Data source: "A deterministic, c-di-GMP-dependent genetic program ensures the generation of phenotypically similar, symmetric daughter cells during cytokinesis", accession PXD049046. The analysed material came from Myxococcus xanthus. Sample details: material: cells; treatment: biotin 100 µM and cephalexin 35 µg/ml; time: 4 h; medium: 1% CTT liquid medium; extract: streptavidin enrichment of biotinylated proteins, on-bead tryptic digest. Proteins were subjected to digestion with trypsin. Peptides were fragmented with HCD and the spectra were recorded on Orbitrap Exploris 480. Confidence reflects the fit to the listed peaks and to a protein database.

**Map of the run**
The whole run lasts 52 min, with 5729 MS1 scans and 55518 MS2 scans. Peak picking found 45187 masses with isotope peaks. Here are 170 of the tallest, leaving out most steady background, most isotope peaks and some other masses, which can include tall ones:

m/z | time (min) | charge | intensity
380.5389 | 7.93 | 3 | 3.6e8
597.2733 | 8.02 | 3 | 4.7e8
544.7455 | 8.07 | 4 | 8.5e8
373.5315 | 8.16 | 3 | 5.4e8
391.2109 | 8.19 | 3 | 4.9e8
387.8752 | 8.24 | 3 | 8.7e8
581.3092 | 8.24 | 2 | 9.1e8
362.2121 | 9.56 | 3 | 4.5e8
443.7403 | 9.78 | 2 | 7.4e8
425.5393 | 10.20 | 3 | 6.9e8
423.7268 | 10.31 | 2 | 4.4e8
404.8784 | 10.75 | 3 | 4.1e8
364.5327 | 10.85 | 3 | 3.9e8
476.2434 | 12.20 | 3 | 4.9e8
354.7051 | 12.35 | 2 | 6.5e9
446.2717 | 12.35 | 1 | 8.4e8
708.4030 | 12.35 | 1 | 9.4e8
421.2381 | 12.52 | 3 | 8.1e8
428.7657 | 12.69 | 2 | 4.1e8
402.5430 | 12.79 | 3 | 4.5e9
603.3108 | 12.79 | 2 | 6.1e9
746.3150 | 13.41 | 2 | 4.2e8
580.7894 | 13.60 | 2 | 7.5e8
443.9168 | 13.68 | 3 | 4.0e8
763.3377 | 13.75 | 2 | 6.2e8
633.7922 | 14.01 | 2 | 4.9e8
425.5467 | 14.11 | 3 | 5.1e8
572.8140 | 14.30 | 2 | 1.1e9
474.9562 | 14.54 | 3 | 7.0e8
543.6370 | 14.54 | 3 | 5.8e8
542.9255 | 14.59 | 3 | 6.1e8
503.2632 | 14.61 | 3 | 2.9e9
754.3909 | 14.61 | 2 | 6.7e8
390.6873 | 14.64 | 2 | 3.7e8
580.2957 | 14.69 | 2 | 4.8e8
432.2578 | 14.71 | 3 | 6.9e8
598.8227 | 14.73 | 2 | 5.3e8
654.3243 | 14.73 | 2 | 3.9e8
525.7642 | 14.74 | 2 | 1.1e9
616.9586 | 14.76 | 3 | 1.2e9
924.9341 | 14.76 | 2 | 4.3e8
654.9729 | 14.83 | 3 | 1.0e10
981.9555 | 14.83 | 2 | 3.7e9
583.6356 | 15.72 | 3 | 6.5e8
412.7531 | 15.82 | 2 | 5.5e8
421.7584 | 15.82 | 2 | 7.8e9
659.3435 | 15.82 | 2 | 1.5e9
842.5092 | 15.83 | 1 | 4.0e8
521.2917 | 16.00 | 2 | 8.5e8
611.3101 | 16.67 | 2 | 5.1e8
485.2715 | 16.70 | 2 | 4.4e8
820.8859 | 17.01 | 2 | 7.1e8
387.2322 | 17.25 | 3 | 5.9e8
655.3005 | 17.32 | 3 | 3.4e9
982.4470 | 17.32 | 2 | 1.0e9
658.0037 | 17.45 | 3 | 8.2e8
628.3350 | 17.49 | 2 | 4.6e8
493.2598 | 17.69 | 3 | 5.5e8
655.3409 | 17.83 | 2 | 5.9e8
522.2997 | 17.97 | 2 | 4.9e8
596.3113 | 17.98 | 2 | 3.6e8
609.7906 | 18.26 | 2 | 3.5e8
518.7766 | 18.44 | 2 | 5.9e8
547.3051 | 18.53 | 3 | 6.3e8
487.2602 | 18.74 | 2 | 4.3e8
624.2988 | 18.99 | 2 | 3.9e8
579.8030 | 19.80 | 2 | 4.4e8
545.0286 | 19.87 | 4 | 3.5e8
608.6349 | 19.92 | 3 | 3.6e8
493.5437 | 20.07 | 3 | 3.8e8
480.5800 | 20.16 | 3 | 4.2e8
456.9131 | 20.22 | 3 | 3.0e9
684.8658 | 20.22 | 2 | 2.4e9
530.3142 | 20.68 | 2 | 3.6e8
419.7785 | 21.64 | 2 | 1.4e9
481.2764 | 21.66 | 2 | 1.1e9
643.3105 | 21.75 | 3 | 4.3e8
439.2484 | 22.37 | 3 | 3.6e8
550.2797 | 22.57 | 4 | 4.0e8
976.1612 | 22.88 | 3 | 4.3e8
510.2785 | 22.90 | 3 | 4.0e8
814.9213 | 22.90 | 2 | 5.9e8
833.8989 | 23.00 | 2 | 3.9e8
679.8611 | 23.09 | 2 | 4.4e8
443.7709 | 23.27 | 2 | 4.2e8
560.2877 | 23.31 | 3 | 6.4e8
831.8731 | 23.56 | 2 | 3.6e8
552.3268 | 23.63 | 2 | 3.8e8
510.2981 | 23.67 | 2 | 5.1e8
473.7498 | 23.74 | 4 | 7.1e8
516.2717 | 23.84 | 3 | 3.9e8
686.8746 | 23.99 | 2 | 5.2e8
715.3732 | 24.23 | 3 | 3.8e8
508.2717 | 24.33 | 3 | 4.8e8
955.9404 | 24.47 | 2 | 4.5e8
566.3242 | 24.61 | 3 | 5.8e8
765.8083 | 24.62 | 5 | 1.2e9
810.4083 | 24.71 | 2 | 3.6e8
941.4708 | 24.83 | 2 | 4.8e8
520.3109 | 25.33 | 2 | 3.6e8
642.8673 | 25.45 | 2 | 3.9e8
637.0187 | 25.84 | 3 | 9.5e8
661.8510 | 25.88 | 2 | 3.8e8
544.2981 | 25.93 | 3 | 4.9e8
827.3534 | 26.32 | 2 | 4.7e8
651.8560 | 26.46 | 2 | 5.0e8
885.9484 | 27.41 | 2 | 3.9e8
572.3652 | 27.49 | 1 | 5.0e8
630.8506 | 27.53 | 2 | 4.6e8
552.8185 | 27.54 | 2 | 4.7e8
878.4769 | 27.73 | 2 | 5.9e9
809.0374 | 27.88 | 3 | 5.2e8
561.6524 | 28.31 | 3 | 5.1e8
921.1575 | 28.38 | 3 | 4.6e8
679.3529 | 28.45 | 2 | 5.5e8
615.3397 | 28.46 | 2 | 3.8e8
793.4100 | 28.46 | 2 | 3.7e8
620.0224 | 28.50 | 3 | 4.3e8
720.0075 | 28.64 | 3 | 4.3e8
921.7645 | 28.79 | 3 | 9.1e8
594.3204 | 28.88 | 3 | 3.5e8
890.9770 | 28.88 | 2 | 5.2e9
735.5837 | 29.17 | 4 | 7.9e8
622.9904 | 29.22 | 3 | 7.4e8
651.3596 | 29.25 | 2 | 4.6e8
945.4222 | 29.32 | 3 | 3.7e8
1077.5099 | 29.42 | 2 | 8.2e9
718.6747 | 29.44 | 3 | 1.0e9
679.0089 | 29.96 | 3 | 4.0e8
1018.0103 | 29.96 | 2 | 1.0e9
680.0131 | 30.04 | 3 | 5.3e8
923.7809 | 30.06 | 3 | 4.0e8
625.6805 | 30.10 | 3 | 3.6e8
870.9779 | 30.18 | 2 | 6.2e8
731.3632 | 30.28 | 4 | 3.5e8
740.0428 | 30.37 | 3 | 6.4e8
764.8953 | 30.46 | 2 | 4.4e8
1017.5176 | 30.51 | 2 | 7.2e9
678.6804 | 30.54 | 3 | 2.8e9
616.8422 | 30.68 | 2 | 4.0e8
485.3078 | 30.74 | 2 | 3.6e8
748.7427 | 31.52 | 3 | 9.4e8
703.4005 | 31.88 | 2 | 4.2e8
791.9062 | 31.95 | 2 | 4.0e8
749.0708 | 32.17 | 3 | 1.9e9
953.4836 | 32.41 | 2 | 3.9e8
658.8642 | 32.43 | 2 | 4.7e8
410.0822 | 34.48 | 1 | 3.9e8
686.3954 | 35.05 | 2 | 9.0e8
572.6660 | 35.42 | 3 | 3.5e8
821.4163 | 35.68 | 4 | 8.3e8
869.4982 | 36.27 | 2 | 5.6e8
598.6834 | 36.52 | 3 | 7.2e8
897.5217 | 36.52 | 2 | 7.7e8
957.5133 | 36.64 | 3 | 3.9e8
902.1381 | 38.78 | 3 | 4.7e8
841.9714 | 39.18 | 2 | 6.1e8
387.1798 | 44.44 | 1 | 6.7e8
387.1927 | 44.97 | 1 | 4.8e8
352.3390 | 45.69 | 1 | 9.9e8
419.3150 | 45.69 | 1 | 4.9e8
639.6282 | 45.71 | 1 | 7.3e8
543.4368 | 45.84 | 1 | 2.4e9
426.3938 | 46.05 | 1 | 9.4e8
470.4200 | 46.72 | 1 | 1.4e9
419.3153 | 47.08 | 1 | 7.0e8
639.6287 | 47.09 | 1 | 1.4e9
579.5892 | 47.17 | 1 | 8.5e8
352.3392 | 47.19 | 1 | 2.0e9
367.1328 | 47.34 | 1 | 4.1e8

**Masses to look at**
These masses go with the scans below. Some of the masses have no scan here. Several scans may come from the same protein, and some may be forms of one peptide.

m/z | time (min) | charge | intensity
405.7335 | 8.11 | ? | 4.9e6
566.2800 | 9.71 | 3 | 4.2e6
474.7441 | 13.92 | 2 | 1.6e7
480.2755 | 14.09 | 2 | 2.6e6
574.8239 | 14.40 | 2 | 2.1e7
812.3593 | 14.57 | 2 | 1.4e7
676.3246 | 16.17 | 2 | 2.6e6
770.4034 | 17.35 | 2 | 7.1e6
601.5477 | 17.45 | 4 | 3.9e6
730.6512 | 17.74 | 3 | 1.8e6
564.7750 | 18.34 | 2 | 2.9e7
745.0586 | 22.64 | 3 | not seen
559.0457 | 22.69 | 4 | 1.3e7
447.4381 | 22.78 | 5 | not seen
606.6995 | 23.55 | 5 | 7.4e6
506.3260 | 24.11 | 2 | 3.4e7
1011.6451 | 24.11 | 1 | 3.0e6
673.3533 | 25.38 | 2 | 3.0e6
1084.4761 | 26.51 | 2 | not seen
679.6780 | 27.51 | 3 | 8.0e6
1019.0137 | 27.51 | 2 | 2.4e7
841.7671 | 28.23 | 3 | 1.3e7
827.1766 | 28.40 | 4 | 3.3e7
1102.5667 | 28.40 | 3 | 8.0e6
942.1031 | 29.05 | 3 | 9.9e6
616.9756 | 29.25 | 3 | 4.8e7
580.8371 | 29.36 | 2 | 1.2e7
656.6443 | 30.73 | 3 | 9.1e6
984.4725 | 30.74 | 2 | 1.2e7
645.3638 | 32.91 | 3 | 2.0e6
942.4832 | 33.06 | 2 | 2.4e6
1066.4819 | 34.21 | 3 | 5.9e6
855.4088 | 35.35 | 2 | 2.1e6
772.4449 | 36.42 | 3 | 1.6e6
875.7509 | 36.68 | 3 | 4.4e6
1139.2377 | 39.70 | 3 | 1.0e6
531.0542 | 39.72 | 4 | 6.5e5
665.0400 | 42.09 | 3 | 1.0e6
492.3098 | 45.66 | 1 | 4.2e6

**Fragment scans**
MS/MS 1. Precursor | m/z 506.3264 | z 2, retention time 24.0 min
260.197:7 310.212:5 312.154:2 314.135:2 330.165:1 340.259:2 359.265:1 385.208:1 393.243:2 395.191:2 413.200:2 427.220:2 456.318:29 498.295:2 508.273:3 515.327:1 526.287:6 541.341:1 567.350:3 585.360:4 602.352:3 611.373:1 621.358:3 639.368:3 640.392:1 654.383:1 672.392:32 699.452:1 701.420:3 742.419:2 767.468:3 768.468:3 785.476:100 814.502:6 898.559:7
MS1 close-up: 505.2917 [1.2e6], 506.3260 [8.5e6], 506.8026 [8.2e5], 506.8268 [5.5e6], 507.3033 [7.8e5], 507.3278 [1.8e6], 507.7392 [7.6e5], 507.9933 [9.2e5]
Explained peaks: 260.197 y2 +LK | 359.265 y3 +V | 456.318 y4 +P | 585.360 y5 +E | 672.392 y6 +S | 785.476 y7 +L | 393.243 y7++ | 898.559 y8 +I | 340.259 b3 +LIL | 567.350 y5-H2O | 654.383 y6-H2O | 767.468 y7-H2O | 310.212 int(PVL) | 312.154 int(LSE-H2O) | 314.135 int(SEP) | 330.165 int(LSE) | 413.200 int(SEPV) | 427.220 int(LSEP)
Top hit: LILSEPVLK [confident]
Protein: RNA methyltransferase (HNV28_03330, A0A4Y6C6L2)

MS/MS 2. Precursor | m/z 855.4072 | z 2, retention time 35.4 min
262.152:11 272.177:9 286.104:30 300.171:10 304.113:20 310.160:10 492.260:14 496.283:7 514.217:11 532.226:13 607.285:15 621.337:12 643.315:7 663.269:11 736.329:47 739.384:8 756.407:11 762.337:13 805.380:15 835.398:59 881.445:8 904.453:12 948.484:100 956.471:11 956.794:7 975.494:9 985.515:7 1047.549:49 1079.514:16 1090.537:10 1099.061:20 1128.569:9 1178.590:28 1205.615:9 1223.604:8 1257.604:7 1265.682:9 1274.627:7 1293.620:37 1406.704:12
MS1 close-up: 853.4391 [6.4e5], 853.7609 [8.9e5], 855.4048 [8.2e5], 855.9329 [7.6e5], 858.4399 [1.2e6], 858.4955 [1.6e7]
Explained peaks: 262.152 y2 +SR | 492.260 y4 +MV | 607.285 y5 +D | 736.329 y6 +E | 835.398 y7 +V | 948.484 y8 +L | 1047.549 y9 +V | 1178.590 y10 +M | 1293.620 y11 +D | 1406.704 y12 +L | 304.113 b3 +SSE | 532.226 b5 +LD | 663.269 b6 +M | 762.337 b7 +V | 286.104 b3-H2O | 514.217 b5-H2O | 956.471 b9-H2O
Top hit: SSELDMVLVEDMVSR [confident]
Protein: FHA domain protein (MXAN_2001, Q1DAT7)

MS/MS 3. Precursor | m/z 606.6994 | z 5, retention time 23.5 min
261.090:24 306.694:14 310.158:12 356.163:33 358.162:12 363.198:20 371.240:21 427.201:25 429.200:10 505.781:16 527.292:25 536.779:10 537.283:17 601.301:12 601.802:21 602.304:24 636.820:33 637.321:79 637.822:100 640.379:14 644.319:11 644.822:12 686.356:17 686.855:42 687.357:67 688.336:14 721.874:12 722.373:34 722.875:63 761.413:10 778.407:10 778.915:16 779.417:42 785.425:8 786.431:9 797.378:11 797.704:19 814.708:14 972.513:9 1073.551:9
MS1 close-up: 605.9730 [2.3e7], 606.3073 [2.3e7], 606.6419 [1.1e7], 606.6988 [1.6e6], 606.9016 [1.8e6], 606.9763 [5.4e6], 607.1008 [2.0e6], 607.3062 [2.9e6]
Explained peaks: 363.198 y3 +STR | 761.413 y7 | 644.319 y11++ | 797.378 y21+++ | 527.292 b5 | 640.379 b6 +L | 371.240 a3 | 644.822 y11++ isotope
Top hit: LREAGLSAYNHNLDTSPEHYGDIISTR [possible]
Protein: Biotin synthase (bioB, Q1DCV9), if the peptide is right

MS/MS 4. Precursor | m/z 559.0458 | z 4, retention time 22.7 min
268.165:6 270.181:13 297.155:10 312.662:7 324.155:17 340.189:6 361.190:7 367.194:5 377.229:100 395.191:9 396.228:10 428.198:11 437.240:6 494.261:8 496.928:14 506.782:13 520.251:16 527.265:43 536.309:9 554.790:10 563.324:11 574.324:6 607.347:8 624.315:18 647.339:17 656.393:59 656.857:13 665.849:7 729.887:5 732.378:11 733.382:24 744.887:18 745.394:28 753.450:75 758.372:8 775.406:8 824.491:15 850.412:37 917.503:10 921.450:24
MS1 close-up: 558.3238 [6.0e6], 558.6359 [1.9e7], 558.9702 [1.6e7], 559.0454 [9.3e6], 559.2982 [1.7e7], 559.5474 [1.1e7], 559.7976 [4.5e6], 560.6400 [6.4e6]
Explained peaks: 647.339 y5 | 744.887 y13++ | 496.928 y13+++ | 520.251 b4 | 745.394 b6 +PK | 506.782 b9++ +PGI | 563.324 b10++ +L | 729.887 b13++ +EGF | 758.372 y6-NH3 | 554.790 precursor-NH3++++
Top hit: FRDTPKPGILEGFQDEQKK [probable]
Protein: Uncharacterized protein (BHS09_09700, A0AAE6KRL2)
Further peaks fit a co-eluting peptide: VPAQMPPEAPPELVAK/3 at m/z 558.64, with 268.165 b3 | 527.265 b5 | 624.315 b6 | 656.393 y6 | 753.450 y7 | 824.491 y8 | 850.412 b8 | 921.450 b9

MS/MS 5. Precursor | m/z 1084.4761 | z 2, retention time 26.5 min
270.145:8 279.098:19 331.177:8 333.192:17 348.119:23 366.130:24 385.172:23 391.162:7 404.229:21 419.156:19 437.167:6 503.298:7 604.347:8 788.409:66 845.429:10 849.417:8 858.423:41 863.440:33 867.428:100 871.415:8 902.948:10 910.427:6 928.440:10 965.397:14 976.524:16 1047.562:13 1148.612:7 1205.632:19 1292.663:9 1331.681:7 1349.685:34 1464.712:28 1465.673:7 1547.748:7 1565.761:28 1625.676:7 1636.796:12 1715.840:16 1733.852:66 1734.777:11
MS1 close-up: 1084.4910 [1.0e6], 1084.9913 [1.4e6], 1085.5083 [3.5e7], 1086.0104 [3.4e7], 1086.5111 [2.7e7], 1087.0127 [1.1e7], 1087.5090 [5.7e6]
Explained peaks: 965.397 y9 | 1625.676 y15
Top hit: DAGISVC[Carbamidomethyl]C[Carbamidomethyl]GGIIGMGESVDDR [possible]
Protein: Biotin synthase (bioB, Q1DCV9), if the peptide is right

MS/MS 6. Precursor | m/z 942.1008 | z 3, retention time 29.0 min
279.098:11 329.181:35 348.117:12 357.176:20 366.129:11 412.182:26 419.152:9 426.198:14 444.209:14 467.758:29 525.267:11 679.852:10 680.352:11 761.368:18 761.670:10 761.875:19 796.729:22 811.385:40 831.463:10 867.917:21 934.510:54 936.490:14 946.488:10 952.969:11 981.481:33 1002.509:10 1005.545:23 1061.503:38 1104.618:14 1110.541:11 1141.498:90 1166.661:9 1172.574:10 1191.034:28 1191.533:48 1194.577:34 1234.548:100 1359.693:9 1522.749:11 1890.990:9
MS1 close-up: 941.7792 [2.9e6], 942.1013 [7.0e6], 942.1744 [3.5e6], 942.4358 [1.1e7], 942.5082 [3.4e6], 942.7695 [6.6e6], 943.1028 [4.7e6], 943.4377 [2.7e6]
Explained peaks: 831.463 y6 | 946.488 y7 +D | 867.917 y15++ | 952.969 y17++ +GI | 981.481 y18++ +G | 1191.034 y21++ +VC[Carbamidomethyl]C[Carbamidomethyl] | 1234.548 y22++ +S | 357.176 b4 | 444.209 b5 +S | 426.198 b5-H2O | 525.267 b6-H2O | 329.181 a4 | 1191.533 y21++ isotope
Top hit: DAGISVC[Carbamidomethyl]C[Carbamidomethyl]GGIIGMGESVDDRC[Carbamidomethyl]NLLR [probable]
Protein: Biotin synthase (bioB, Q1DCV9)

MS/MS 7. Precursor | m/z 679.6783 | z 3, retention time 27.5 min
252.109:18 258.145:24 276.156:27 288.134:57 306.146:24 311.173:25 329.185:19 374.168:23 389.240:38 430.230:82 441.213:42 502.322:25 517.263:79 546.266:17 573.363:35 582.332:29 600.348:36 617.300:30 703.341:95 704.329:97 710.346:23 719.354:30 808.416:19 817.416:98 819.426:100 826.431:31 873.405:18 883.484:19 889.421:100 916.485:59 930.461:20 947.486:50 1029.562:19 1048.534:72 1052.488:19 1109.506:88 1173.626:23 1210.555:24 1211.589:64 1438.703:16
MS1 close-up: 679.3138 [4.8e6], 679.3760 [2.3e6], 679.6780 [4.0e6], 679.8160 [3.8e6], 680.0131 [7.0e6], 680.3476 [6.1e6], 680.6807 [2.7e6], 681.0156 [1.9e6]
Explained peaks: 276.156 y2 +EK | 389.240 y3 +L | 502.322 y4 +L | 573.363 y5 +A | 819.426 y7 +DM | 947.486 y8 +Q | 1048.534 y9 +T | 1211.589 y10 +Y | 719.354 y12++ +PE | 826.431 b8 | 258.145 y2-H2O | 930.461 y8-NH3 | 710.346 y12-H2O++ | 582.332 b6-H2O | 808.416 b8-H2O | 374.168 int(TTGN)
Top hit: LLTTGNPEYTQDMALLEK [confident]
Protein: Biotin synthase (bioB, Q1DCV9)
Further peaks fit a co-eluting peptide: FTGYWWSPDAK/2 at m/z 679.32, with 306.146 b3 | 430.230 y4 | 517.263 y5 | 703.341 y6 | 889.421 y7 | 1052.488 y8 | 1109.506 y9 | 1210.555 y10

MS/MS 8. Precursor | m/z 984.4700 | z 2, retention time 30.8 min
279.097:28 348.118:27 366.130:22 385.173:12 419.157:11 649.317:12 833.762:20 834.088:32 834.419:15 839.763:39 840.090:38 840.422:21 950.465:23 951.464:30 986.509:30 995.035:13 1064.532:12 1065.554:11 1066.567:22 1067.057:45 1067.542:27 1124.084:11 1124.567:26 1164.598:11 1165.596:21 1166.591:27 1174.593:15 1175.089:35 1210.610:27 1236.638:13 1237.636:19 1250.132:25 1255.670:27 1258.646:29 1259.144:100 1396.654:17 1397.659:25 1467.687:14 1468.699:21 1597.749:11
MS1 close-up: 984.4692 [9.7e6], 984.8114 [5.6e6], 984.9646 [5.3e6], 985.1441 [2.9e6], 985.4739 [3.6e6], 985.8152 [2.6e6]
Explained peaks: 649.317 y6 | 950.465 y9 +GML | 1164.598 y11 +TL
Top hit: ALGMEAC[Carbamidomethyl]ATLGMLSESQAK [possible]
Protein: Biotin synthase (bioB, Q1DCV9), if the peptide is right

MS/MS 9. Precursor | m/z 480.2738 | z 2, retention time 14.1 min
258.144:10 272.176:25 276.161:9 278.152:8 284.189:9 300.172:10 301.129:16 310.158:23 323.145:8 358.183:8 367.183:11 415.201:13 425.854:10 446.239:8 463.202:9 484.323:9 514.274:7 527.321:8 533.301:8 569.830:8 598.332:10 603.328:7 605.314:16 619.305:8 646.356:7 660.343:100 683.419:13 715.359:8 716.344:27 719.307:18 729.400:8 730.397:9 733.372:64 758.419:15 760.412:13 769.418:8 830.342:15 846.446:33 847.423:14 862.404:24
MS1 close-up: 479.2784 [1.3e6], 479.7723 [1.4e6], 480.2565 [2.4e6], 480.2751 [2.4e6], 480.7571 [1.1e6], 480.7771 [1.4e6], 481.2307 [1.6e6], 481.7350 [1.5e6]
Explained peaks: 605.314 y5 | 733.372 y6 +Q | 367.183 y6++ | 846.446 y7 +L | 258.144 y2-H2O | 715.359 y6-H2O | 716.344 y6-NH3 | 358.183 y6-H2O++
Top hit: LLQSELEK [probable]
Protein: DNA-directed DNA polymerase (BHS09_13475, A0AAE6KS87)

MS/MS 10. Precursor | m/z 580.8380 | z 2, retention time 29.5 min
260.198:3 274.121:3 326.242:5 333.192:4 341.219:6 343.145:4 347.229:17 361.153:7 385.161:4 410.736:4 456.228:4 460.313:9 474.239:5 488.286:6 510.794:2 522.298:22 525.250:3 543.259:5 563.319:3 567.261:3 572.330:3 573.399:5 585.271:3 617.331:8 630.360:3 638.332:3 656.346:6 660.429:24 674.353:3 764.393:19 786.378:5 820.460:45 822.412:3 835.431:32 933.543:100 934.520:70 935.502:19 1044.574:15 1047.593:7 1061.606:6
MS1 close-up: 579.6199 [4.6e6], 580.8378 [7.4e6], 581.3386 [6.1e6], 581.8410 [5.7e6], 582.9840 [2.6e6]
Explained peaks: 260.198 y2 +IK | 347.229 y3 +S | 460.313 y4 +L | 573.399 y5 +L | 660.429 y6 +S | 820.460 y7 +C[Carbamidomethyl] | 410.736 y7++ | 933.543 y8 +L | 1061.606 y9 +Q | 341.219 b3 +VQL | 1044.574 y9-NH3 | 522.298 y9-H2O++ | 572.330 precursor-NH3++ | 274.121 int(LC[Carbamidomethyl]) | 343.145 int(LC[Carbamidomethyl]S-H2O) | 361.153 int(LC[Carbamidomethyl]S) | 474.239 int(LC[Carbamidomethyl]SL)
Top hit: VQLC[Carbamidomethyl]SLLSIK [confident]
Protein: Biotin synthase (bioB, Q1DCV9)

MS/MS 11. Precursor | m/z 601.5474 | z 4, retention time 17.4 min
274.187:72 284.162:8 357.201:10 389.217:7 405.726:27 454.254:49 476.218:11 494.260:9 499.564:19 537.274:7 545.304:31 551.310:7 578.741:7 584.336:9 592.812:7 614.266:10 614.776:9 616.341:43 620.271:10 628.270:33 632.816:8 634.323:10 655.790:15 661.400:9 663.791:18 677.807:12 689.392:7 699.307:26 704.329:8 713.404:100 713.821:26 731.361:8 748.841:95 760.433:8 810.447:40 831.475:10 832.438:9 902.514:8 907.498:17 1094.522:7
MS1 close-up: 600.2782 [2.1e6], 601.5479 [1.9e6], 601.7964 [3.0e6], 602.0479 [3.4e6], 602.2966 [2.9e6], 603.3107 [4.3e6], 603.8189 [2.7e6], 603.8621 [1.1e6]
Explained peaks: 274.187 y2 +VR | 389.217 y3 +D | 545.304 y5 +GV | 616.341 y6 +A | 357.201 y7++ +P | 810.447 y8 +P | 405.726 y8++ | 907.498 y9 +P | 454.254 y9++ | 628.270 b12++ | 677.807 b13++ +V | 748.841 b15++ +AA | 499.564 b15+++
Top hit: VSSESEFSGHAHVAAPPPAGVDVR [probable]
Protein: Biotin synthase (bioB, Q1DCV9)

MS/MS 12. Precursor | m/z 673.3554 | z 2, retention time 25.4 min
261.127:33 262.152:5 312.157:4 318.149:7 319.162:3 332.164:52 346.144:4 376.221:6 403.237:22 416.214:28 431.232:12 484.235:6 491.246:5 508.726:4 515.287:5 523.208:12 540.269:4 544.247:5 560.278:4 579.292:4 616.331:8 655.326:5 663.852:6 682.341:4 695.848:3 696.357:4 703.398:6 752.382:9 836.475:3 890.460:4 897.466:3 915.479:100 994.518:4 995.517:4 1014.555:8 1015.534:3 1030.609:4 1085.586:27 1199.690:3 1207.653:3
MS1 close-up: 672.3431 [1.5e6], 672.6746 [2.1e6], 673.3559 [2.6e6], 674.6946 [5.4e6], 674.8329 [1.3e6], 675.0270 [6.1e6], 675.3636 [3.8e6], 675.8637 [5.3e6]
Explained peaks: 376.221 y4 | 491.246 y5 +D | 703.398 y7 +VL | 915.479 y9 +PD | 1014.555 y10 +V | 1085.586 y11 +A | 261.127 b2 +LM[Oxidation] | 332.164 b3 +A | 431.232 b4 +V | 897.466 y9-H2O | 403.237 a4 | 312.157 int(VPD) | 318.149 int(M[Oxidation]AV) | 540.269 int(PDVLD)
Top hit: LM[Oxidation]AVPDVLDAASK [confident]
Protein: Biotin synthase (bioB, Q1DCV9)

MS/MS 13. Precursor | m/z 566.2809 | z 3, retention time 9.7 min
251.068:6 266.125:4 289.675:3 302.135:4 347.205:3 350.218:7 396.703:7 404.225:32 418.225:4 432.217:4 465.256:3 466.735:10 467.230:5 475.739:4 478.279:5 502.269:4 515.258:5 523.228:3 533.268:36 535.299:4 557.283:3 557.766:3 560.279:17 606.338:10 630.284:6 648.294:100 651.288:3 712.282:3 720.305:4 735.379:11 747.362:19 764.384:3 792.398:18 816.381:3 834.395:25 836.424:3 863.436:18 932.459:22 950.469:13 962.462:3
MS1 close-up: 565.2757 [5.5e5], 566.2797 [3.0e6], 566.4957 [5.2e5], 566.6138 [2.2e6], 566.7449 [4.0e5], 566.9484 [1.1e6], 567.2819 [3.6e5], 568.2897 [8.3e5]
Explained peaks: 347.205 y3 +TAR | 404.225 y4 +G | 533.268 y5 +E | 648.294 y6 +D | 747.362 y7 +V | 834.395 y8 +S | 962.462 y10 +GA | 350.218 b3 +LVH | 478.279 b4 +Q | 535.299 b5 +G | 606.338 b6 +A | 735.379 b7 +E | 792.398 b8 +G | 396.703 b8++ | 863.436 b9 +A | 950.469 b10 +S | 475.739 b10++ | 515.258 y5-H2O | 630.284 y6-H2O | 816.381 y8-H2O | 932.459 b10-H2O | 466.735 b10-H2O++ | 560.279 precursor-H2O+++ | 266.125 int(HQ) | 302.135 int(SVD)
Top hit: LVHQGAEGASVDEGTAR [confident]
Protein: FHA domain protein (MXAN_2001, Q1DAT7)

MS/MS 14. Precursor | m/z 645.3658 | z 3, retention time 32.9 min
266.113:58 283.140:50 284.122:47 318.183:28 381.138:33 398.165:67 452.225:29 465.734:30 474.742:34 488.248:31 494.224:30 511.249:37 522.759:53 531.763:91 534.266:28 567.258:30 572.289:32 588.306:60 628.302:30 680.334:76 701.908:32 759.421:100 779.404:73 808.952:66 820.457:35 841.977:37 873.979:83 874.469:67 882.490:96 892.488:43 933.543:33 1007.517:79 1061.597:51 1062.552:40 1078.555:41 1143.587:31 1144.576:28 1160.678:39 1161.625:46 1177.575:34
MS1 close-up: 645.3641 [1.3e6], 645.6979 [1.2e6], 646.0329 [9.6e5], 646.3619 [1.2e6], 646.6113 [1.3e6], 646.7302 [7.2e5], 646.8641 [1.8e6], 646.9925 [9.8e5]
Relative to scan 10, this peptide measures about 773.41 Da heavier. The peaks in common include that scan's y7, y8 and y9.
Explained peaks: 820.457 y7 | 933.543 y8 +L | 1061.597 y9 +Q | 1160.678 y10 +V | 701.908 y12++ +NK | 759.421 y13++ +D | 808.952 y14++ +V | 882.490 y15++ +F | 318.183 b3 +AVF | 873.979 y15-NH3++ | 628.302 b6-H2O
Top hit: AVFVDNKVQLC[Carbamidomethyl]SLLSIK [confident]
Protein: Biotin synthase (bioB, Q1DCV9)

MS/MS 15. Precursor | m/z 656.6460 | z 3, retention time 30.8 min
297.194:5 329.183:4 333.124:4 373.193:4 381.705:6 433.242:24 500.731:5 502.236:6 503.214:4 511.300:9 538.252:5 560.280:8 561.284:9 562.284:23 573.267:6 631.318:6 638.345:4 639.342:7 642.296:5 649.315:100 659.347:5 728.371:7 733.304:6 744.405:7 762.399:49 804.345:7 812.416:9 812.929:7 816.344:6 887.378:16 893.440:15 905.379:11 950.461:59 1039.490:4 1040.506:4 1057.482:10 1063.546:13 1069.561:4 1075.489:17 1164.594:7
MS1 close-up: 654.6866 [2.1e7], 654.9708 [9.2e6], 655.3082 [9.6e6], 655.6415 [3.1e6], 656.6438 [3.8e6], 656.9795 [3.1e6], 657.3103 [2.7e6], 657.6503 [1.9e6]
Explained peaks: 433.242 y4 | 562.284 y5 +E | 649.315 y6 +S | 762.399 y7 +L | 381.705 y7++ | 893.440 y8 +M | 950.461 y9 +G | 1063.546 y10 +L | 1164.594 y11 +T | 373.193 b4 | 502.236 b5 +E | 573.267 b6 +A | 733.304 b7 +C[Carbamidomethyl] | 804.345 b8 +A | 905.379 b9 +T | 1075.489 b11 +LG | 329.183 y3-NH3 | 887.378 b9-H2O | 1057.482 b11-H2O | 333.124 int(C[Carbamidomethyl]AT)
Top hit: ALGMEAC[Carbamidomethyl]ATLGMLSESQAK [confident]
Protein: Biotin synthase (bioB, Q1DCV9)

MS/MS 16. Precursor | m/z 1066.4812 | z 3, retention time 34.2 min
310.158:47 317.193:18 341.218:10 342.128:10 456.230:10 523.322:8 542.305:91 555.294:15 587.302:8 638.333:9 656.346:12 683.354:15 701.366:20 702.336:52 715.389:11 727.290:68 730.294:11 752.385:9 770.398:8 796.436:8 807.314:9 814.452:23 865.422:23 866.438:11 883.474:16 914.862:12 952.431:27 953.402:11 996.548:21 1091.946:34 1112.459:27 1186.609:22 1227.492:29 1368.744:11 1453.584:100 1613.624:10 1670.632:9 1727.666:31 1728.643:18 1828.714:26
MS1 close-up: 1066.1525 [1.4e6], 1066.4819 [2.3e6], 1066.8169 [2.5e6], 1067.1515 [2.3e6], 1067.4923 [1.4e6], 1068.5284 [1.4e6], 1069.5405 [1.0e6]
Explained peaks: 317.193 y3 +AAR | 542.305 y5 +PQ | 702.336 y6 +C[Carbamidomethyl] | 952.431 y8 +SY | 1112.459 y9 +C[Carbamidomethyl] | 1227.492 y10 +D | 1453.584 y12 +PE | 727.290 y12++ | 1613.624 y13 +C[Carbamidomethyl] | 807.314 y13++ | 1670.632 y14 +G | 1727.666 y15 +G | 1828.714 y16 +T | 914.862 y16++ | 1091.946 y17++ +K[Biotin] | 341.218 b3 +VQL | 701.366 b6 +C[Carbamidomethyl]SL | 814.452 b7 +L | 1368.744 b10 +SIK[Biotin] | 683.354 b6-H2O | 796.436 b7-H2O | 883.474 b8-H2O | 996.548 b9-H2O | 342.128 int(PED) | 456.230 int(K[Biotin]T) | 555.294 int(SIK[Biotin]) | 656.346 int(SIK[Biotin]T)
Top hit: VQLC[Carbamidomethyl]SLLSIK[Biotin]TGGC[Carbamidomethyl]PEDC[Carbamidomethyl]SYC[Carbamidomethyl]PQAAR as its M+1 isotope [probable]
Protein: Biotin synthase (bioB, Q1DCV9)

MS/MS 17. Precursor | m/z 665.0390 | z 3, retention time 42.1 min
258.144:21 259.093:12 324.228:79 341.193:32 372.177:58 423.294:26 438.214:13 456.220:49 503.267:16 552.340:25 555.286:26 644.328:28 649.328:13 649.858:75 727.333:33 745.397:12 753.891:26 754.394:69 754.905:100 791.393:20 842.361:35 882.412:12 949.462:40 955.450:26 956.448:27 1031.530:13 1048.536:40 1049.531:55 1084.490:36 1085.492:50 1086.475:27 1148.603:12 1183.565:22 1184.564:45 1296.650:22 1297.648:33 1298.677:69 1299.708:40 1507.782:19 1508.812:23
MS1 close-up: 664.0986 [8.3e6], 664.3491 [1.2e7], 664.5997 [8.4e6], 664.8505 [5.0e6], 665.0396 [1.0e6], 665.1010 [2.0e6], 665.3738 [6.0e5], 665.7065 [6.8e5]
Explained peaks: 649.858 y11++ | 372.177 b3 +IEE
Top hit: IEEIPLPDLLQLFHTSK [possible]
Protein: FHA domain protein (MXAN_2001, Q1DAT7), if the peptide is right

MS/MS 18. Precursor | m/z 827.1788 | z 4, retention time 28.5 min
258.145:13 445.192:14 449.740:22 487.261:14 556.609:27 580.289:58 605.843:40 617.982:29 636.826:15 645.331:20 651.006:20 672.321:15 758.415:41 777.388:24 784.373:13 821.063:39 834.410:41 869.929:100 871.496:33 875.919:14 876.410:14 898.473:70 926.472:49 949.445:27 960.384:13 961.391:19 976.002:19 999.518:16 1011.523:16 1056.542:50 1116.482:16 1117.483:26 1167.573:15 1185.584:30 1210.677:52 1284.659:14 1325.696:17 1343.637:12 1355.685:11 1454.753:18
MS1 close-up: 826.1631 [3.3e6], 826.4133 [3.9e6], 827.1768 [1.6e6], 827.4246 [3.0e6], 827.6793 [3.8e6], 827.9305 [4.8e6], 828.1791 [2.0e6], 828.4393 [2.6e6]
Explained peaks: 898.473 y7 | 449.740 y7++ | 999.518 y8 +T | 1056.542 y9 +G | 1185.584 y10 +E | 1284.659 y11 +V | 1355.685 y12 +A | 1454.753 y13 +V | 1343.637 b12 | 672.321 b12++ | 777.388 b14++ +PI | 834.410 b15++ +N | 556.609 b15+++ | 869.929 b16++ +A | 580.289 b16+++ | 926.472 b17++ +L | 617.982 b17+++ | 976.002 b18++ +V | 651.006 b18+++ | 1011.523 b19++ +A | 1167.573 y10-H2O
Top hit: TLANQEHHPESVPINALVAVEGTPLQEQQR [probable]
Protein: Biotin synthase (bioB, Q1DCV9)

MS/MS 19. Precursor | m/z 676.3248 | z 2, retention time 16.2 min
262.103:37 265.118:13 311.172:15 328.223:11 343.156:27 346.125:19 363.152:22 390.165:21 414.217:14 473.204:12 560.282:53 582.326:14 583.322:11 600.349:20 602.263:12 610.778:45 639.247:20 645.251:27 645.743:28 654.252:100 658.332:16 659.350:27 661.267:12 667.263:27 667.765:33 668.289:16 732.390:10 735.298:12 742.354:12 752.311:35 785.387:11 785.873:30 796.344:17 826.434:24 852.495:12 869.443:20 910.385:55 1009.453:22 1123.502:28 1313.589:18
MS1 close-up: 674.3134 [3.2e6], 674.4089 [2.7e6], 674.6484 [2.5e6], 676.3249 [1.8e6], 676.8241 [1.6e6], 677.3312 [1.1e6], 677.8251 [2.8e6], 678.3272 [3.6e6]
Against scan 7, this peptide measures about 685.38 Da lighter. The peaks in common include scan 7's b8. Moved by the same mass: scan 7's y8 to 262.103 (y2 here), y9 to 363.152 (y3 here).
Explained peaks: 262.103 y2 +QD | 363.152 y3 +T | 752.311 y6 +PEY | 328.223 b3 +LLT | 826.434 b8 | 346.125 y3-NH3 | 582.326 b6-H2O
Top hit: LLTTGNPEYTQD [probable]
Protein: Biotin synthase (bioB, Q1DCV9)

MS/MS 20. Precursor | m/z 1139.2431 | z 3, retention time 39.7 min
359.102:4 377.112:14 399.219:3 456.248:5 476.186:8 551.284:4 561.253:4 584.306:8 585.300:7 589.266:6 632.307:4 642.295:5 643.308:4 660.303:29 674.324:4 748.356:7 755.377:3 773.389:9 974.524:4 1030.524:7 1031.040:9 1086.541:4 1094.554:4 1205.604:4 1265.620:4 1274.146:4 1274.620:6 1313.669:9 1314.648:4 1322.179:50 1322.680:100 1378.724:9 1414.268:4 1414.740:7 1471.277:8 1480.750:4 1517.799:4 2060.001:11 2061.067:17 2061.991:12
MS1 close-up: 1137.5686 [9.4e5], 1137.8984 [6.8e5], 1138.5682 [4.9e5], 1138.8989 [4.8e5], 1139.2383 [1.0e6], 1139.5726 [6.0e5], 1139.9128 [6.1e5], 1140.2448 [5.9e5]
Explained peaks: 585.300 y4 | 748.356 y5 +Y | 974.524 y7 +LL | 1517.799 y13 | 1030.524 y18++ | 1094.554 y19++ +Q | 1322.179 y24++ | 1378.724 y25++ +I | 377.112 b3 +C[Carbamidomethyl]TD | 476.186 b4 +V | 589.266 b5 +L | 660.303 b6 +A | 773.389 b7 +I | 1313.669 y24-NH3++ | 359.102 b3-H2O | 642.295 b6-H2O | 755.377 b7-H2O | 632.307 a6 | 456.248 int(PTSAV) | 584.306 int(PTSAVQ) | 1322.680 y24++ isotope
Top hit: C[Carbamidomethyl]TDVLAIPTSAVQPSMNLAQSSAVLLYLC[Carbamidomethyl]HR [probable]
Protein: RNA methyltransferase (HNV28_03330, A0A4Y6C6L2)

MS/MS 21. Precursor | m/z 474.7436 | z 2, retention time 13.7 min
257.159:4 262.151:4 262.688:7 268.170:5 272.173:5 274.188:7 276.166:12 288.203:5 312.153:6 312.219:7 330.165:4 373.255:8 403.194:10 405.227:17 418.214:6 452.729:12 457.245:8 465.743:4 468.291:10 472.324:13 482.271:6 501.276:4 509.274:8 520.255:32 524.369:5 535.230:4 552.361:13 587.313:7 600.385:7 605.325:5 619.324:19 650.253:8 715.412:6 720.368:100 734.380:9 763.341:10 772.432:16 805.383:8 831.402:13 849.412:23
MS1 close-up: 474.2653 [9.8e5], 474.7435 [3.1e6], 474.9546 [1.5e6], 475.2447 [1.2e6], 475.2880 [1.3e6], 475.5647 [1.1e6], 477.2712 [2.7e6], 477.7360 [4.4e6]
Explained peaks: 274.188 y2 +VR | 405.227 y3 +M | 520.255 y4 +D | 619.324 y5 +V | 720.368 y6 +T | 849.412 y7 +E | 330.165 b3 +VET | 257.159 y2-NH3 | 831.402 y7-H2O | 312.153 b3-H2O | 465.743 precursor-H2O++
Top hit: VETVDMVR [confident]
Protein: Biotin synthase (bioB, Q1DCV9)

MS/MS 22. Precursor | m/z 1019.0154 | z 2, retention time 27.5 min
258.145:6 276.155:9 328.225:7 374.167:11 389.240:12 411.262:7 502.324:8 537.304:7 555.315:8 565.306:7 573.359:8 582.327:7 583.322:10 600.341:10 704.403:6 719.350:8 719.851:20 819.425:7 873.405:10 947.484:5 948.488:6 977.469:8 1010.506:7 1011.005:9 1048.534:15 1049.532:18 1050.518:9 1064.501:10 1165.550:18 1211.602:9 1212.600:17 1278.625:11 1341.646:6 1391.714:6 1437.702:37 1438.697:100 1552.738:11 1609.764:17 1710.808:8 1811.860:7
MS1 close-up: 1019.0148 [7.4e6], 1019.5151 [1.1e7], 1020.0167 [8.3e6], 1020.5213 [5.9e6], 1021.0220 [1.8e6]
The same neutral mass as scan 7, at another charge and at about the same time. Shared peaks include that scan's y3, y4, y5, y7, y8, y9, y10 and y12++.
Explained peaks: 276.155 y2 +EK | 389.240 y3 +L | 502.324 y4 +L | 573.359 y5 +A | 704.403 y6 +M | 819.425 y7 +D | 947.484 y8 +Q | 1048.534 y9 +T | 1211.602 y10 +Y | 1437.702 y12 +PE | 719.350 y12++ | 328.225 b3 +LLT | 600.341 b6 +TGN | 258.145 y2-H2O | 411.262 b4-H2O | 582.327 b6-H2O | 1010.506 precursor-NH3++ | 374.167 int(TTGN) | 948.488 y8 isotope | 1011.005 precursor-NH3++ isotope | 1049.532 y9 isotope
Top hit: LLTTGNPEYTQDMALLEK [confident]
Protein: Biotin synthase (bioB, Q1DCV9)

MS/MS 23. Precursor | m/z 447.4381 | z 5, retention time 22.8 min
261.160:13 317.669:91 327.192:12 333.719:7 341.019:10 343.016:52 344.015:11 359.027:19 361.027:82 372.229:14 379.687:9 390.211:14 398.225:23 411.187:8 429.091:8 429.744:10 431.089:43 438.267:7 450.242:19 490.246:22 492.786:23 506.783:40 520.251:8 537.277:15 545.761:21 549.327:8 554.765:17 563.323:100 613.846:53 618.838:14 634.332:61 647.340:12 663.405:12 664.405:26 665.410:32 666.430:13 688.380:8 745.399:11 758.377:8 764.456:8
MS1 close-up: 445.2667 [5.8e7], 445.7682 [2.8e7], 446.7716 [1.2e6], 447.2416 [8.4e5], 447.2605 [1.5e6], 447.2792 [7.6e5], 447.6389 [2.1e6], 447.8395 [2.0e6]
Same neutral mass as scan 4, in a different charge state and at about the same time. Recurring here: scan 4's b4, b6, b9++, b10++ and y5.
Explained peaks: 647.340 y5 | 490.246 y8++ +GFQ | 554.765 y9++ +E | 520.251 b4 | 745.399 b6 +PK | 450.242 b8++ +PG | 506.783 b9++ +I | 563.323 b10++ +L | 379.687 y6-NH3++ | 545.761 y9-H2O++ | 618.838 b11-H2O++
Top hit: FRDTPKPGILEGFQDEQKK [probable]
Protein: Uncharacterized protein (BHS09_09700, A0AAE6KRL2)

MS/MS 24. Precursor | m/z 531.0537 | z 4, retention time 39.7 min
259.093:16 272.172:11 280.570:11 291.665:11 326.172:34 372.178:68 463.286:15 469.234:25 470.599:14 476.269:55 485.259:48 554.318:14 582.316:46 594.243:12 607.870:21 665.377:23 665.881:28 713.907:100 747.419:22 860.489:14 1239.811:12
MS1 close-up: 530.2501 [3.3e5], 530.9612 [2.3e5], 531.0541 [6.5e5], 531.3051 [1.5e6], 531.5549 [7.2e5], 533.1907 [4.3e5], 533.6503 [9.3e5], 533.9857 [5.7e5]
Explained peaks: 463.286 y4 | 747.419 y6 +FH | 860.489 y7 +L | 607.870 y10++ +LLQ | 665.377 y11++ +D | 713.907 y12++ +P | 476.269 y12+++ | 372.178 b3 +IEE | 485.259 b4 +I | 582.316 b5 +P | 554.318 a5 | 259.093 int(EE) | 326.172 int(LPD) | 665.881 y11++ isotope
Top hit: IEEIPLPDLLQLFHTSKK [confident]
Protein: FHA domain protein (MXAN_2001, Q1DAT7)

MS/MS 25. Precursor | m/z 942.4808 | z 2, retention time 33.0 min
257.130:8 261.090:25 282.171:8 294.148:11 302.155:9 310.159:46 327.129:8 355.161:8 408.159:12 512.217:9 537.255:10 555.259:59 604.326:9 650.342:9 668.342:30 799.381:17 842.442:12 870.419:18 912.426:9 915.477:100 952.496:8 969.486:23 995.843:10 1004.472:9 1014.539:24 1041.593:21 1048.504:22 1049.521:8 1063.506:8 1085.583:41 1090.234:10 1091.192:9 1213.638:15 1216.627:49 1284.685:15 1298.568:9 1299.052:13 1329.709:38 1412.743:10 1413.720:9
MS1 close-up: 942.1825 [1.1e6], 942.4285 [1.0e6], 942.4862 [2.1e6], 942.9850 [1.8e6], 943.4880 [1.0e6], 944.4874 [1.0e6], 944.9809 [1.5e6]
Explained peaks: 604.326 y6 | 915.477 y9 +PDV | 1014.539 y10 +V | 1085.583 y11 +A | 1216.627 y12 +M | 1329.709 y13 +L | 842.442 y14++ +K[Biotin] | 555.259 b3 +AEK[Biotin] | 668.342 b4 +L | 799.381 b5 +M | 870.419 b6 +A | 969.486 b7 +V | 1049.521 b8-NH3 | 302.155 int(MAV)
Top hit: AEK[Biotin]LMAVPDVLDAASK [possible]
Protein: Biotin synthase (bioB, Q1DCV9), if the peptide is right

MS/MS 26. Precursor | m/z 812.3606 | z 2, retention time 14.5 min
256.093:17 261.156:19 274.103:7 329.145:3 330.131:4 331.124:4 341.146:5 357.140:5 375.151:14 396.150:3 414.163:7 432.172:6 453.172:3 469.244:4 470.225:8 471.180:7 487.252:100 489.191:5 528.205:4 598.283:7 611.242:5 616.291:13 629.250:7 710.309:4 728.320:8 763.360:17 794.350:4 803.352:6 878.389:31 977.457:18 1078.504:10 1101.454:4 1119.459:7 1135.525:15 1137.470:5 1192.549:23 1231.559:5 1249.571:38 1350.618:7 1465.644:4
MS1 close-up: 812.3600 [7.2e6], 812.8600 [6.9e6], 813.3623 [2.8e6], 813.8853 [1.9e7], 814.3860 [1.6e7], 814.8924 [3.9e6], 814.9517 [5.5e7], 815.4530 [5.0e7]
Explained peaks: 261.156 y2 +NK | 487.252 y4 +PE | 616.291 y5 +E | 763.360 y6 +F | 878.389 y7 +D | 977.457 y8 +V | 1078.504 y9 +T | 1135.525 y10 +G | 1192.549 y11 +G | 1249.571 y12 +G | 1350.618 y13 +T | 1465.644 y14 +D | 274.103 b3 +GTD | 375.151 b4 +T | 432.172 b5 +G | 489.191 b6 +G | 1137.470 b12 | 469.244 y4-H2O | 470.225 y4-NH3 | 598.283 y5-H2O | 1231.559 y12-H2O | 256.093 b3-H2O | 357.140 b4-H2O | 414.163 b5-H2O | 471.180 b6-H2O | 528.205 b7-H2O | 629.250 b8-H2O | 728.320 b9-H2O | 1119.459 b12-H2O | 803.352 precursor-H2O++ | 331.124 int(DTGG) | 341.146 int(PEN)
Top hit: GTDTGGGTVDFEPENK [confident]
Protein: Uncharacterized protein (BHS09_09700, A0AAE6KRL2)

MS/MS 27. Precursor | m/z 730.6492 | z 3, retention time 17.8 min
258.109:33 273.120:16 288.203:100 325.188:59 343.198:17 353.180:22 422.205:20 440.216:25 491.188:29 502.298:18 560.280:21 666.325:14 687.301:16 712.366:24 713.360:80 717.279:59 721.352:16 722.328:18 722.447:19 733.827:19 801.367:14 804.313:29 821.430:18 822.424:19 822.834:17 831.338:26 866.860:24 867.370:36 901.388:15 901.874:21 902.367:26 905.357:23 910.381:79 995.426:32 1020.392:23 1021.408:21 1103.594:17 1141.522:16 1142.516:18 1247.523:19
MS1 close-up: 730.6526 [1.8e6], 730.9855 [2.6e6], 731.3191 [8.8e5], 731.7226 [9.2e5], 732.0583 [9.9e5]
Explained peaks: 491.188 y4 | 717.279 y6 +PE | 804.313 y7 +S | 905.357 y8 +T | 1020.392 y9 +D | 1247.523 y11 +NL | 831.338 y14++ +YNH | 866.860 y15++ +A | 910.381 y16++ +S | 995.426 y18++ +GL | 258.109 b3 +EAG | 822.834 y14-NH3++ | 901.388 y16-H2O++ | 901.874 y16-NH3++ | 353.180 b4-H2O | 440.216 b5-H2O
Top hit: EAGLSAYNHNLDTSPEHYGD [confident]
Protein: Biotin synthase (bioB, Q1DCV9)

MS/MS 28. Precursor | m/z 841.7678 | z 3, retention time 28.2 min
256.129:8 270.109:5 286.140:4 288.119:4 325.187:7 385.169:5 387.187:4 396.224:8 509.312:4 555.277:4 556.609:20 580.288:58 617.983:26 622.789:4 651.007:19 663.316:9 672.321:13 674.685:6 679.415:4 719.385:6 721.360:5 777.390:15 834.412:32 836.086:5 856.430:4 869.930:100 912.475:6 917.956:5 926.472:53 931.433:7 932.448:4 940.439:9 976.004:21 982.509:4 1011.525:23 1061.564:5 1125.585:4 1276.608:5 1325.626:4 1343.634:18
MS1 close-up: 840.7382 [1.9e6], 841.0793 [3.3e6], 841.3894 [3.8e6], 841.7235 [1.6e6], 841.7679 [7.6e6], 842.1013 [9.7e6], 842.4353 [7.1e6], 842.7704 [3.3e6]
Relative to scan 18, this peptide measures about 782.40 Da lighter. The peaks in common include that scan's b12, b12++, b14++, b15++, b16++, b17++, b18++ and b19++.
Explained peaks: 931.433 b8 | 622.789 b11++ +PES | 1343.634 b12 +V | 672.321 b12++ | 777.390 b14++ +PI | 834.412 b15++ +N | 869.930 b16++ +A | 926.472 b17++ +L | 976.004 b18++ +V | 1011.525 b19++ +A | 1125.585 b21++ +VE | 256.129 y3-H2O | 385.169 y4-H2O | 555.277 y6-H2O | 1325.626 b12-H2O | 663.316 b12-H2O++ | 917.956 b17-NH3++ | 836.086 precursor-NH3+++ | 270.109 int(EGT-H2O) | 286.140 int(VEG) | 288.119 int(EGT) | 325.187 int(PIN) | 387.187 int(VEGT) | 396.224 int(PINA) | 509.312 int(PINAL)
Top hit: TLANQEHHPESVPINALVAVEGTP [probable]
Protein: Biotin synthase (bioB, Q1DCV9)

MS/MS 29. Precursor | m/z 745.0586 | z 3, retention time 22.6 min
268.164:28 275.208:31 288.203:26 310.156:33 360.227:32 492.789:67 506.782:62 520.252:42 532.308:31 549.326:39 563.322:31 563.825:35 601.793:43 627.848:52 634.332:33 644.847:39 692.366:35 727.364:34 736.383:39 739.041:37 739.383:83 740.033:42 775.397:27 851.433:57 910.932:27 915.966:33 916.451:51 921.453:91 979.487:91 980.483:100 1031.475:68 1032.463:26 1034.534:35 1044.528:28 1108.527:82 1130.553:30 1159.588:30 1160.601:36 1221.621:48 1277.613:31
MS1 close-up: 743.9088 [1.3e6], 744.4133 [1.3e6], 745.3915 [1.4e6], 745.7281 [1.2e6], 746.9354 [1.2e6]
Same neutral mass as scan 4, in a different charge state and at about the same time. Shared peaks include scan 4's b4, b9++ and b10++.
Explained peaks: 275.208 y2 +KK | 532.308 y4 +EQ | 775.397 y6 +QD | 979.487 y8 +GF | 1108.527 y9 +E | 1221.621 y10 +L | 520.252 b4 | 506.782 b9++ | 563.322 b10++ +L | 627.848 b11++ +E | 851.433 b15++ | 915.966 b16++ +E | 736.383 y13-NH3++ | 1034.534 y18-H2O++ | 739.383 precursor-NH3+++ | 268.164 int(PGI) | 563.825 b10++ isotope | 980.483 y8 isotope
Top hit: FRDTPKPGILEGFQDEQKK [probable]
Protein: Uncharacterized protein (BHS09_09700, A0AAE6KRL2)

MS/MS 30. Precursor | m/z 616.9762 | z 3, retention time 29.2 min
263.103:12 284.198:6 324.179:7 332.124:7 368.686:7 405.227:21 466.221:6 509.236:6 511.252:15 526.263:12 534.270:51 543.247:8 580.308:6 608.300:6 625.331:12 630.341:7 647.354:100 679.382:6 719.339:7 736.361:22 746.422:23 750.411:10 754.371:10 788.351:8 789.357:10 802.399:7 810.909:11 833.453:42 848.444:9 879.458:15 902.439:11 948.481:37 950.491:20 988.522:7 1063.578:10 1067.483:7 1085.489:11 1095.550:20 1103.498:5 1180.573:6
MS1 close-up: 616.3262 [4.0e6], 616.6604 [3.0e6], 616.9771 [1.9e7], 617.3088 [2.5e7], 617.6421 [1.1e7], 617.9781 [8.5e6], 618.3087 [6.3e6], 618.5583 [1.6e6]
Explained peaks: 405.227 y3 +MVR | 534.270 y4 +E | 647.354 y5 +L | 324.179 y5++ | 746.422 y6 +V | 833.453 y7 +S | 948.481 y8 +D | 1095.550 y9 +F | 810.909 y14++ | 754.371 b7 | 1103.498 b10 +FDS | 802.399 y14-NH3++ | 511.252 b5-H2O | 608.300 b6-H2O | 736.361 b7-H2O | 368.686 b7-H2O++ | 1085.489 b10-H2O | 543.247 b10-H2O++ | 263.103 int(FD)
Top hit: EVKDGPQFDSVLEMVR [confident]
Protein: Biotin synthase (bioB, Q1DCV9)
Further peaks fit a co-eluting peptide: AVLAEAVEYLR/2 at m/z 617.35, with 284.198 b3 | 580.308 y4 | 750.411 y6 | 879.458 y7 | 950.491 y8 | 1063.578 y9

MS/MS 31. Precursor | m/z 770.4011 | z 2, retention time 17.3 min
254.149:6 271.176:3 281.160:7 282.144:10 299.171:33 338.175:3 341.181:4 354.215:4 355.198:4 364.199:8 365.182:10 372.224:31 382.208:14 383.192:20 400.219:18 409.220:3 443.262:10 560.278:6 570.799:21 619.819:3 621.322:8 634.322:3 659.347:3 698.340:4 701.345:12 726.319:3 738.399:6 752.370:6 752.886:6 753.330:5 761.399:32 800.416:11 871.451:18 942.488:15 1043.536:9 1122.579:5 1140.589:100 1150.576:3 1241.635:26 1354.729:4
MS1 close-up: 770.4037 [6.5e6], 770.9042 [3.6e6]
Explained peaks: 372.224 y4 | 443.262 y5 +A | 701.345 y7 +EE | 800.416 y8 +V | 871.451 y9 +A | 942.488 y10 +A | 1043.536 y11 +T | 1140.589 y12 +P | 570.799 y12++ | 1241.635 y13 +T | 621.322 y13++ | 1354.729 y14 +L | 299.171 b3 +QGL | 400.219 b4 +T | 354.215 y4-H2O | 355.198 y4-NH3 | 1122.579 y12-H2O | 281.160 b3-H2O | 282.144 b3-NH3 | 382.208 b4-H2O | 383.192 b4-NH3 | 1150.576 b12-H2O | 271.176 a3 | 761.399 precursor-H2O++ | 341.181 int(PTAA)
Top hit: QGLTPTAAVEEAPGAK [confident]
Protein: RNA methyltransferase (HNV28_03330, A0A4Y6C6L2)

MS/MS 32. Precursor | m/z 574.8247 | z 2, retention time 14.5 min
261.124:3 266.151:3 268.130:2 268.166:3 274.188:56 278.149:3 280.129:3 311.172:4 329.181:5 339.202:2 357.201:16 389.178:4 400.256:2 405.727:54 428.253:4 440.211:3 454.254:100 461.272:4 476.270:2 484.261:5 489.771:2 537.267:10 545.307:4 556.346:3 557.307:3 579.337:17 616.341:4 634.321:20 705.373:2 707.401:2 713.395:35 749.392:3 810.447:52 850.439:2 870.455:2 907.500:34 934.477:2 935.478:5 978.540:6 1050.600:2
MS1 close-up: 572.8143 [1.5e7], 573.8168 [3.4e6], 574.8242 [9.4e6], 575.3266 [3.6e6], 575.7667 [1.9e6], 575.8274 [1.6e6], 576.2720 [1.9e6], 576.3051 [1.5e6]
Against scan 11, this peptide measures about 1254.53 Da lighter. Recurring here: that scan's y2, y5, y6, y7++, y8, y8++, y9 and y9++.
Explained peaks: 274.188 y2 +VR | 545.307 y5 +GVD | 616.341 y6 +A | 713.395 y7 +P | 357.201 y7++ | 810.447 y8 +P | 405.727 y8++ | 907.500 y9 +P | 454.254 y9++ | 978.540 y10 +A | 489.771 y10++ | 339.202 b4 | 266.151 int(APP) | 440.211 int(PAGVD) | 537.267 int(PPAGVD)
Top hit: VAAPPPAGVDVR [confident]
Protein: Biotin synthase (bioB, Q1DCV9)

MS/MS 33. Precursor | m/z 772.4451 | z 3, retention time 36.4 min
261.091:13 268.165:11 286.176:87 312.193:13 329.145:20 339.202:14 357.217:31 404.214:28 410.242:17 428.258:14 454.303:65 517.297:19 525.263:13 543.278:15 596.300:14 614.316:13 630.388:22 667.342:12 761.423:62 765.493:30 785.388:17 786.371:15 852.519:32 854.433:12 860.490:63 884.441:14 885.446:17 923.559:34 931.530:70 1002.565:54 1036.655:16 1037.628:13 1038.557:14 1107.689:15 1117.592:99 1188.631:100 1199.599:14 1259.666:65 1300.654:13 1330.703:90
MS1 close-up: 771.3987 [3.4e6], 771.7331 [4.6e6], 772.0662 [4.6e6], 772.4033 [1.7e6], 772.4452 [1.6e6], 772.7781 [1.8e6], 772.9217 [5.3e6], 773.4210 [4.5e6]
Explained peaks: 454.303 y4 | 765.493 y7 +PLT | 852.519 y8 +S | 923.559 y9 +A | 1036.655 y10 +L | 1107.689 y11 +A | 339.202 b3 +LQP
Top hit: LQPSLPTADTALALASPLTPPLK [probable]
Protein: FHA domain protein (MXAN_2001, Q1DAT7)
Further peaks fit a co-eluting peptide: TLAAADAAVMLIDAAK/2 at m/z 772.92, with 286.176 b3 | 357.217 b4 | 404.214 y4 | 517.297 y5 | 543.278 b6 | 614.316 b7 | 630.388 y6 | 761.423 y7 | 860.490 y8 | 931.530 y9 | 1002.565 y10 | 1117.592 y11 | 1188.631 y12 | 1259.666 y13 | 1330.703 y14

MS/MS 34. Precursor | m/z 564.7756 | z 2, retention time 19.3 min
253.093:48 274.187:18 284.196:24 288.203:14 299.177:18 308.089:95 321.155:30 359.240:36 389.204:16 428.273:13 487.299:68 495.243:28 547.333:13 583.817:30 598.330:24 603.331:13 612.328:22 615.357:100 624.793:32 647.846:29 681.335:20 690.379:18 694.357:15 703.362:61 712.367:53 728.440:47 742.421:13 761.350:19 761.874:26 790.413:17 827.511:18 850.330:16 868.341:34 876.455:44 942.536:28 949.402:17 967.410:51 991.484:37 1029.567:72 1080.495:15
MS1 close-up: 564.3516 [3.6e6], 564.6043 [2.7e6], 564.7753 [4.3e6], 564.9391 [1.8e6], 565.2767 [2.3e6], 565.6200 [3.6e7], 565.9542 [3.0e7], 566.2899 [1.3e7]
Explained peaks: 274.187 y2 +VR | 690.379 y6 | 876.455 y7 +W | 991.484 y8 +D | 253.093 b2 +HD
Top hit: HDWSLSEVR [probable]
Protein: Biotin synthase (bioB, Q1DCV9)

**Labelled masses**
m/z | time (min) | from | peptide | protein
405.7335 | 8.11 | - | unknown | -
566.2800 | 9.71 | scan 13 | LVHQGAEGASVDEGTAR | FHA domain protein (Q1DAT7)
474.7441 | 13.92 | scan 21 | VETVDMVR | bioB
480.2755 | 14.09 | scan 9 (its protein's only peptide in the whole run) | LLQSELEK | DNA-directed DNA polymerase (A0AAE6KS87) (rests on one peptide)
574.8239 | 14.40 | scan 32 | VAAPPPAGVDVR | bioB
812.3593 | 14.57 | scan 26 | GTDTGGGTVDFEPENK | Uncharacterized protein (A0AAE6KRL2)
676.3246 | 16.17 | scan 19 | LLTTGNPEYTQD | bioB
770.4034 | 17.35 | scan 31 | QGLTPTAAVEEAPGAK | RNA methyltransferase (A0A4Y6C6L2)
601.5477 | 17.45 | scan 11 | VSSESEFSGHAHVAAPPPAGVDVR | bioB
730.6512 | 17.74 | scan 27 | EAGLSAYNHNLDTSPEHYGD | bioB
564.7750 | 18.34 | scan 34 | HDWSLSEVR | bioB
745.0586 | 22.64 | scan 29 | FRDTPKPGILEGFQDEQKK | Uncharacterized protein (A0AAE6KRL2)
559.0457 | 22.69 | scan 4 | FRDTPKPGILEGFQDEQKK | Uncharacterized protein (A0AAE6KRL2)
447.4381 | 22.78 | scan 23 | FRDTPKPGILEGFQDEQKK | Uncharacterized protein (A0AAE6KRL2)
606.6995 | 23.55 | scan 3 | LREAGLSAYNHNLDTSPEHYGDIISTR (uncertain) | bioB, if the peptide is right
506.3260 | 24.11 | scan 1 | LILSEPVLK | RNA methyltransferase (A0A4Y6C6L2)
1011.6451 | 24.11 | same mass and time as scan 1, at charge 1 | LILSEPVLK | RNA methyltransferase (A0A4Y6C6L2)
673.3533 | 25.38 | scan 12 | LM[Oxidation]AVPDVLDAASK | bioB
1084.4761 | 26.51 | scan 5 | DAGISVC[Carbamidomethyl]C[Carbamidomethyl]GGIIGMGESVDDR (uncertain) | bioB, if the peptide is right
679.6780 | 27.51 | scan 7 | LLTTGNPEYTQDMALLEK | bioB
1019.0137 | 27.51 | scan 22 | LLTTGNPEYTQDMALLEK | bioB
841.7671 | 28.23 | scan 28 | TLANQEHHPESVPINALVAVEGTP | bioB
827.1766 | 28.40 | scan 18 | TLANQEHHPESVPINALVAVEGTPLQEQQR | bioB
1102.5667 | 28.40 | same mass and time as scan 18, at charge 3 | TLANQEHHPESVPINALVAVEGTPLQEQQR | bioB
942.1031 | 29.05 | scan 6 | DAGISVC[Carbamidomethyl]C[Carbamidomethyl]GGIIGMGESVDDRC[Carbamidomethyl]NLLR | bioB
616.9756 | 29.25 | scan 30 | EVKDGPQFDSVLEMVR | bioB
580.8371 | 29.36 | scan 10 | VQLC[Carbamidomethyl]SLLSIK | bioB
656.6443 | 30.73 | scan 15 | ALGMEAC[Carbamidomethyl]ATLGMLSESQAK | bioB
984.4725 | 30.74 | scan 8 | ALGMEAC[Carbamidomethyl]ATLGMLSESQAK (uncertain) | bioB, if the peptide is right
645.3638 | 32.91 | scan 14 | AVFVDNKVQLC[Carbamidomethyl]SLLSIK | bioB
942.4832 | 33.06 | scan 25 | AEK[Biotin]LMAVPDVLDAASK (only a guess) | bioB, if the peptide is right
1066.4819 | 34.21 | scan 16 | VQLC[Carbamidomethyl]SLLSIK[Biotin]TGGC[Carbamidomethyl]PEDC[Carbamidomethyl]SYC[Carbamidomethyl]PQAAR as its M+1 isotope | bioB
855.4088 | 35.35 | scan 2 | SSELDMVLVEDMVSR | FHA domain protein (Q1DAT7)
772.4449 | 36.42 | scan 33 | LQPSLPTADTALALASPLTPPLK | FHA domain protein (Q1DAT7)
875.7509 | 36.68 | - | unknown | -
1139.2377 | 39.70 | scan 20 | C[Carbamidomethyl]TDVLAIPTSAVQPSMNLAQSSAVLLYLC[Carbamidomethyl]HR | RNA methyltransferase (A0A4Y6C6L2)
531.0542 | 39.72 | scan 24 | IEEIPLPDLLQLFHTSKK | FHA domain protein (Q1DAT7)
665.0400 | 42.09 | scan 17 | IEEIPLPDLLQLFHTSK (uncertain) | FHA domain protein (Q1DAT7), if the peptide is right
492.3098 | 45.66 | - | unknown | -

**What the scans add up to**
- Scans 1, 20 and 31: 3 peptides of RNA methyltransferase (HNV28_03330, A0A4Y6C6L2). These scans cover residues 35-43 and 130-176 of its 243 residues.
- Scans 2, 13, 24 and 33: 4 peptides of FHA domain protein (MXAN_2001, Q1DAT7). These scans cover residues 34-48, 98-114, 139-156 and 241-263 of its 312 residues. Scan 17 may belong here too.
- Scans 4, 23, 26 and 29: 2 peptides of Uncharacterized protein (BHS09_09700, A0AAE6KRL2). These scans cover residues 60-94 of its 140 residues.
- Scans 6, 7, 10, 11, 12, 14, 15, 16, 18, 19, 21, 22, 27, 28, 30, 32 and 34: 16 peptides of Biotin synthase (bioB, Q1DCV9). These scans cover residues 7-39, 59-91, 101-113, 130-145, 149-167, 171-190, 209-272 and 317-334 of its 346 residues. Scans 3, 5, 8 and 25 may belong here too.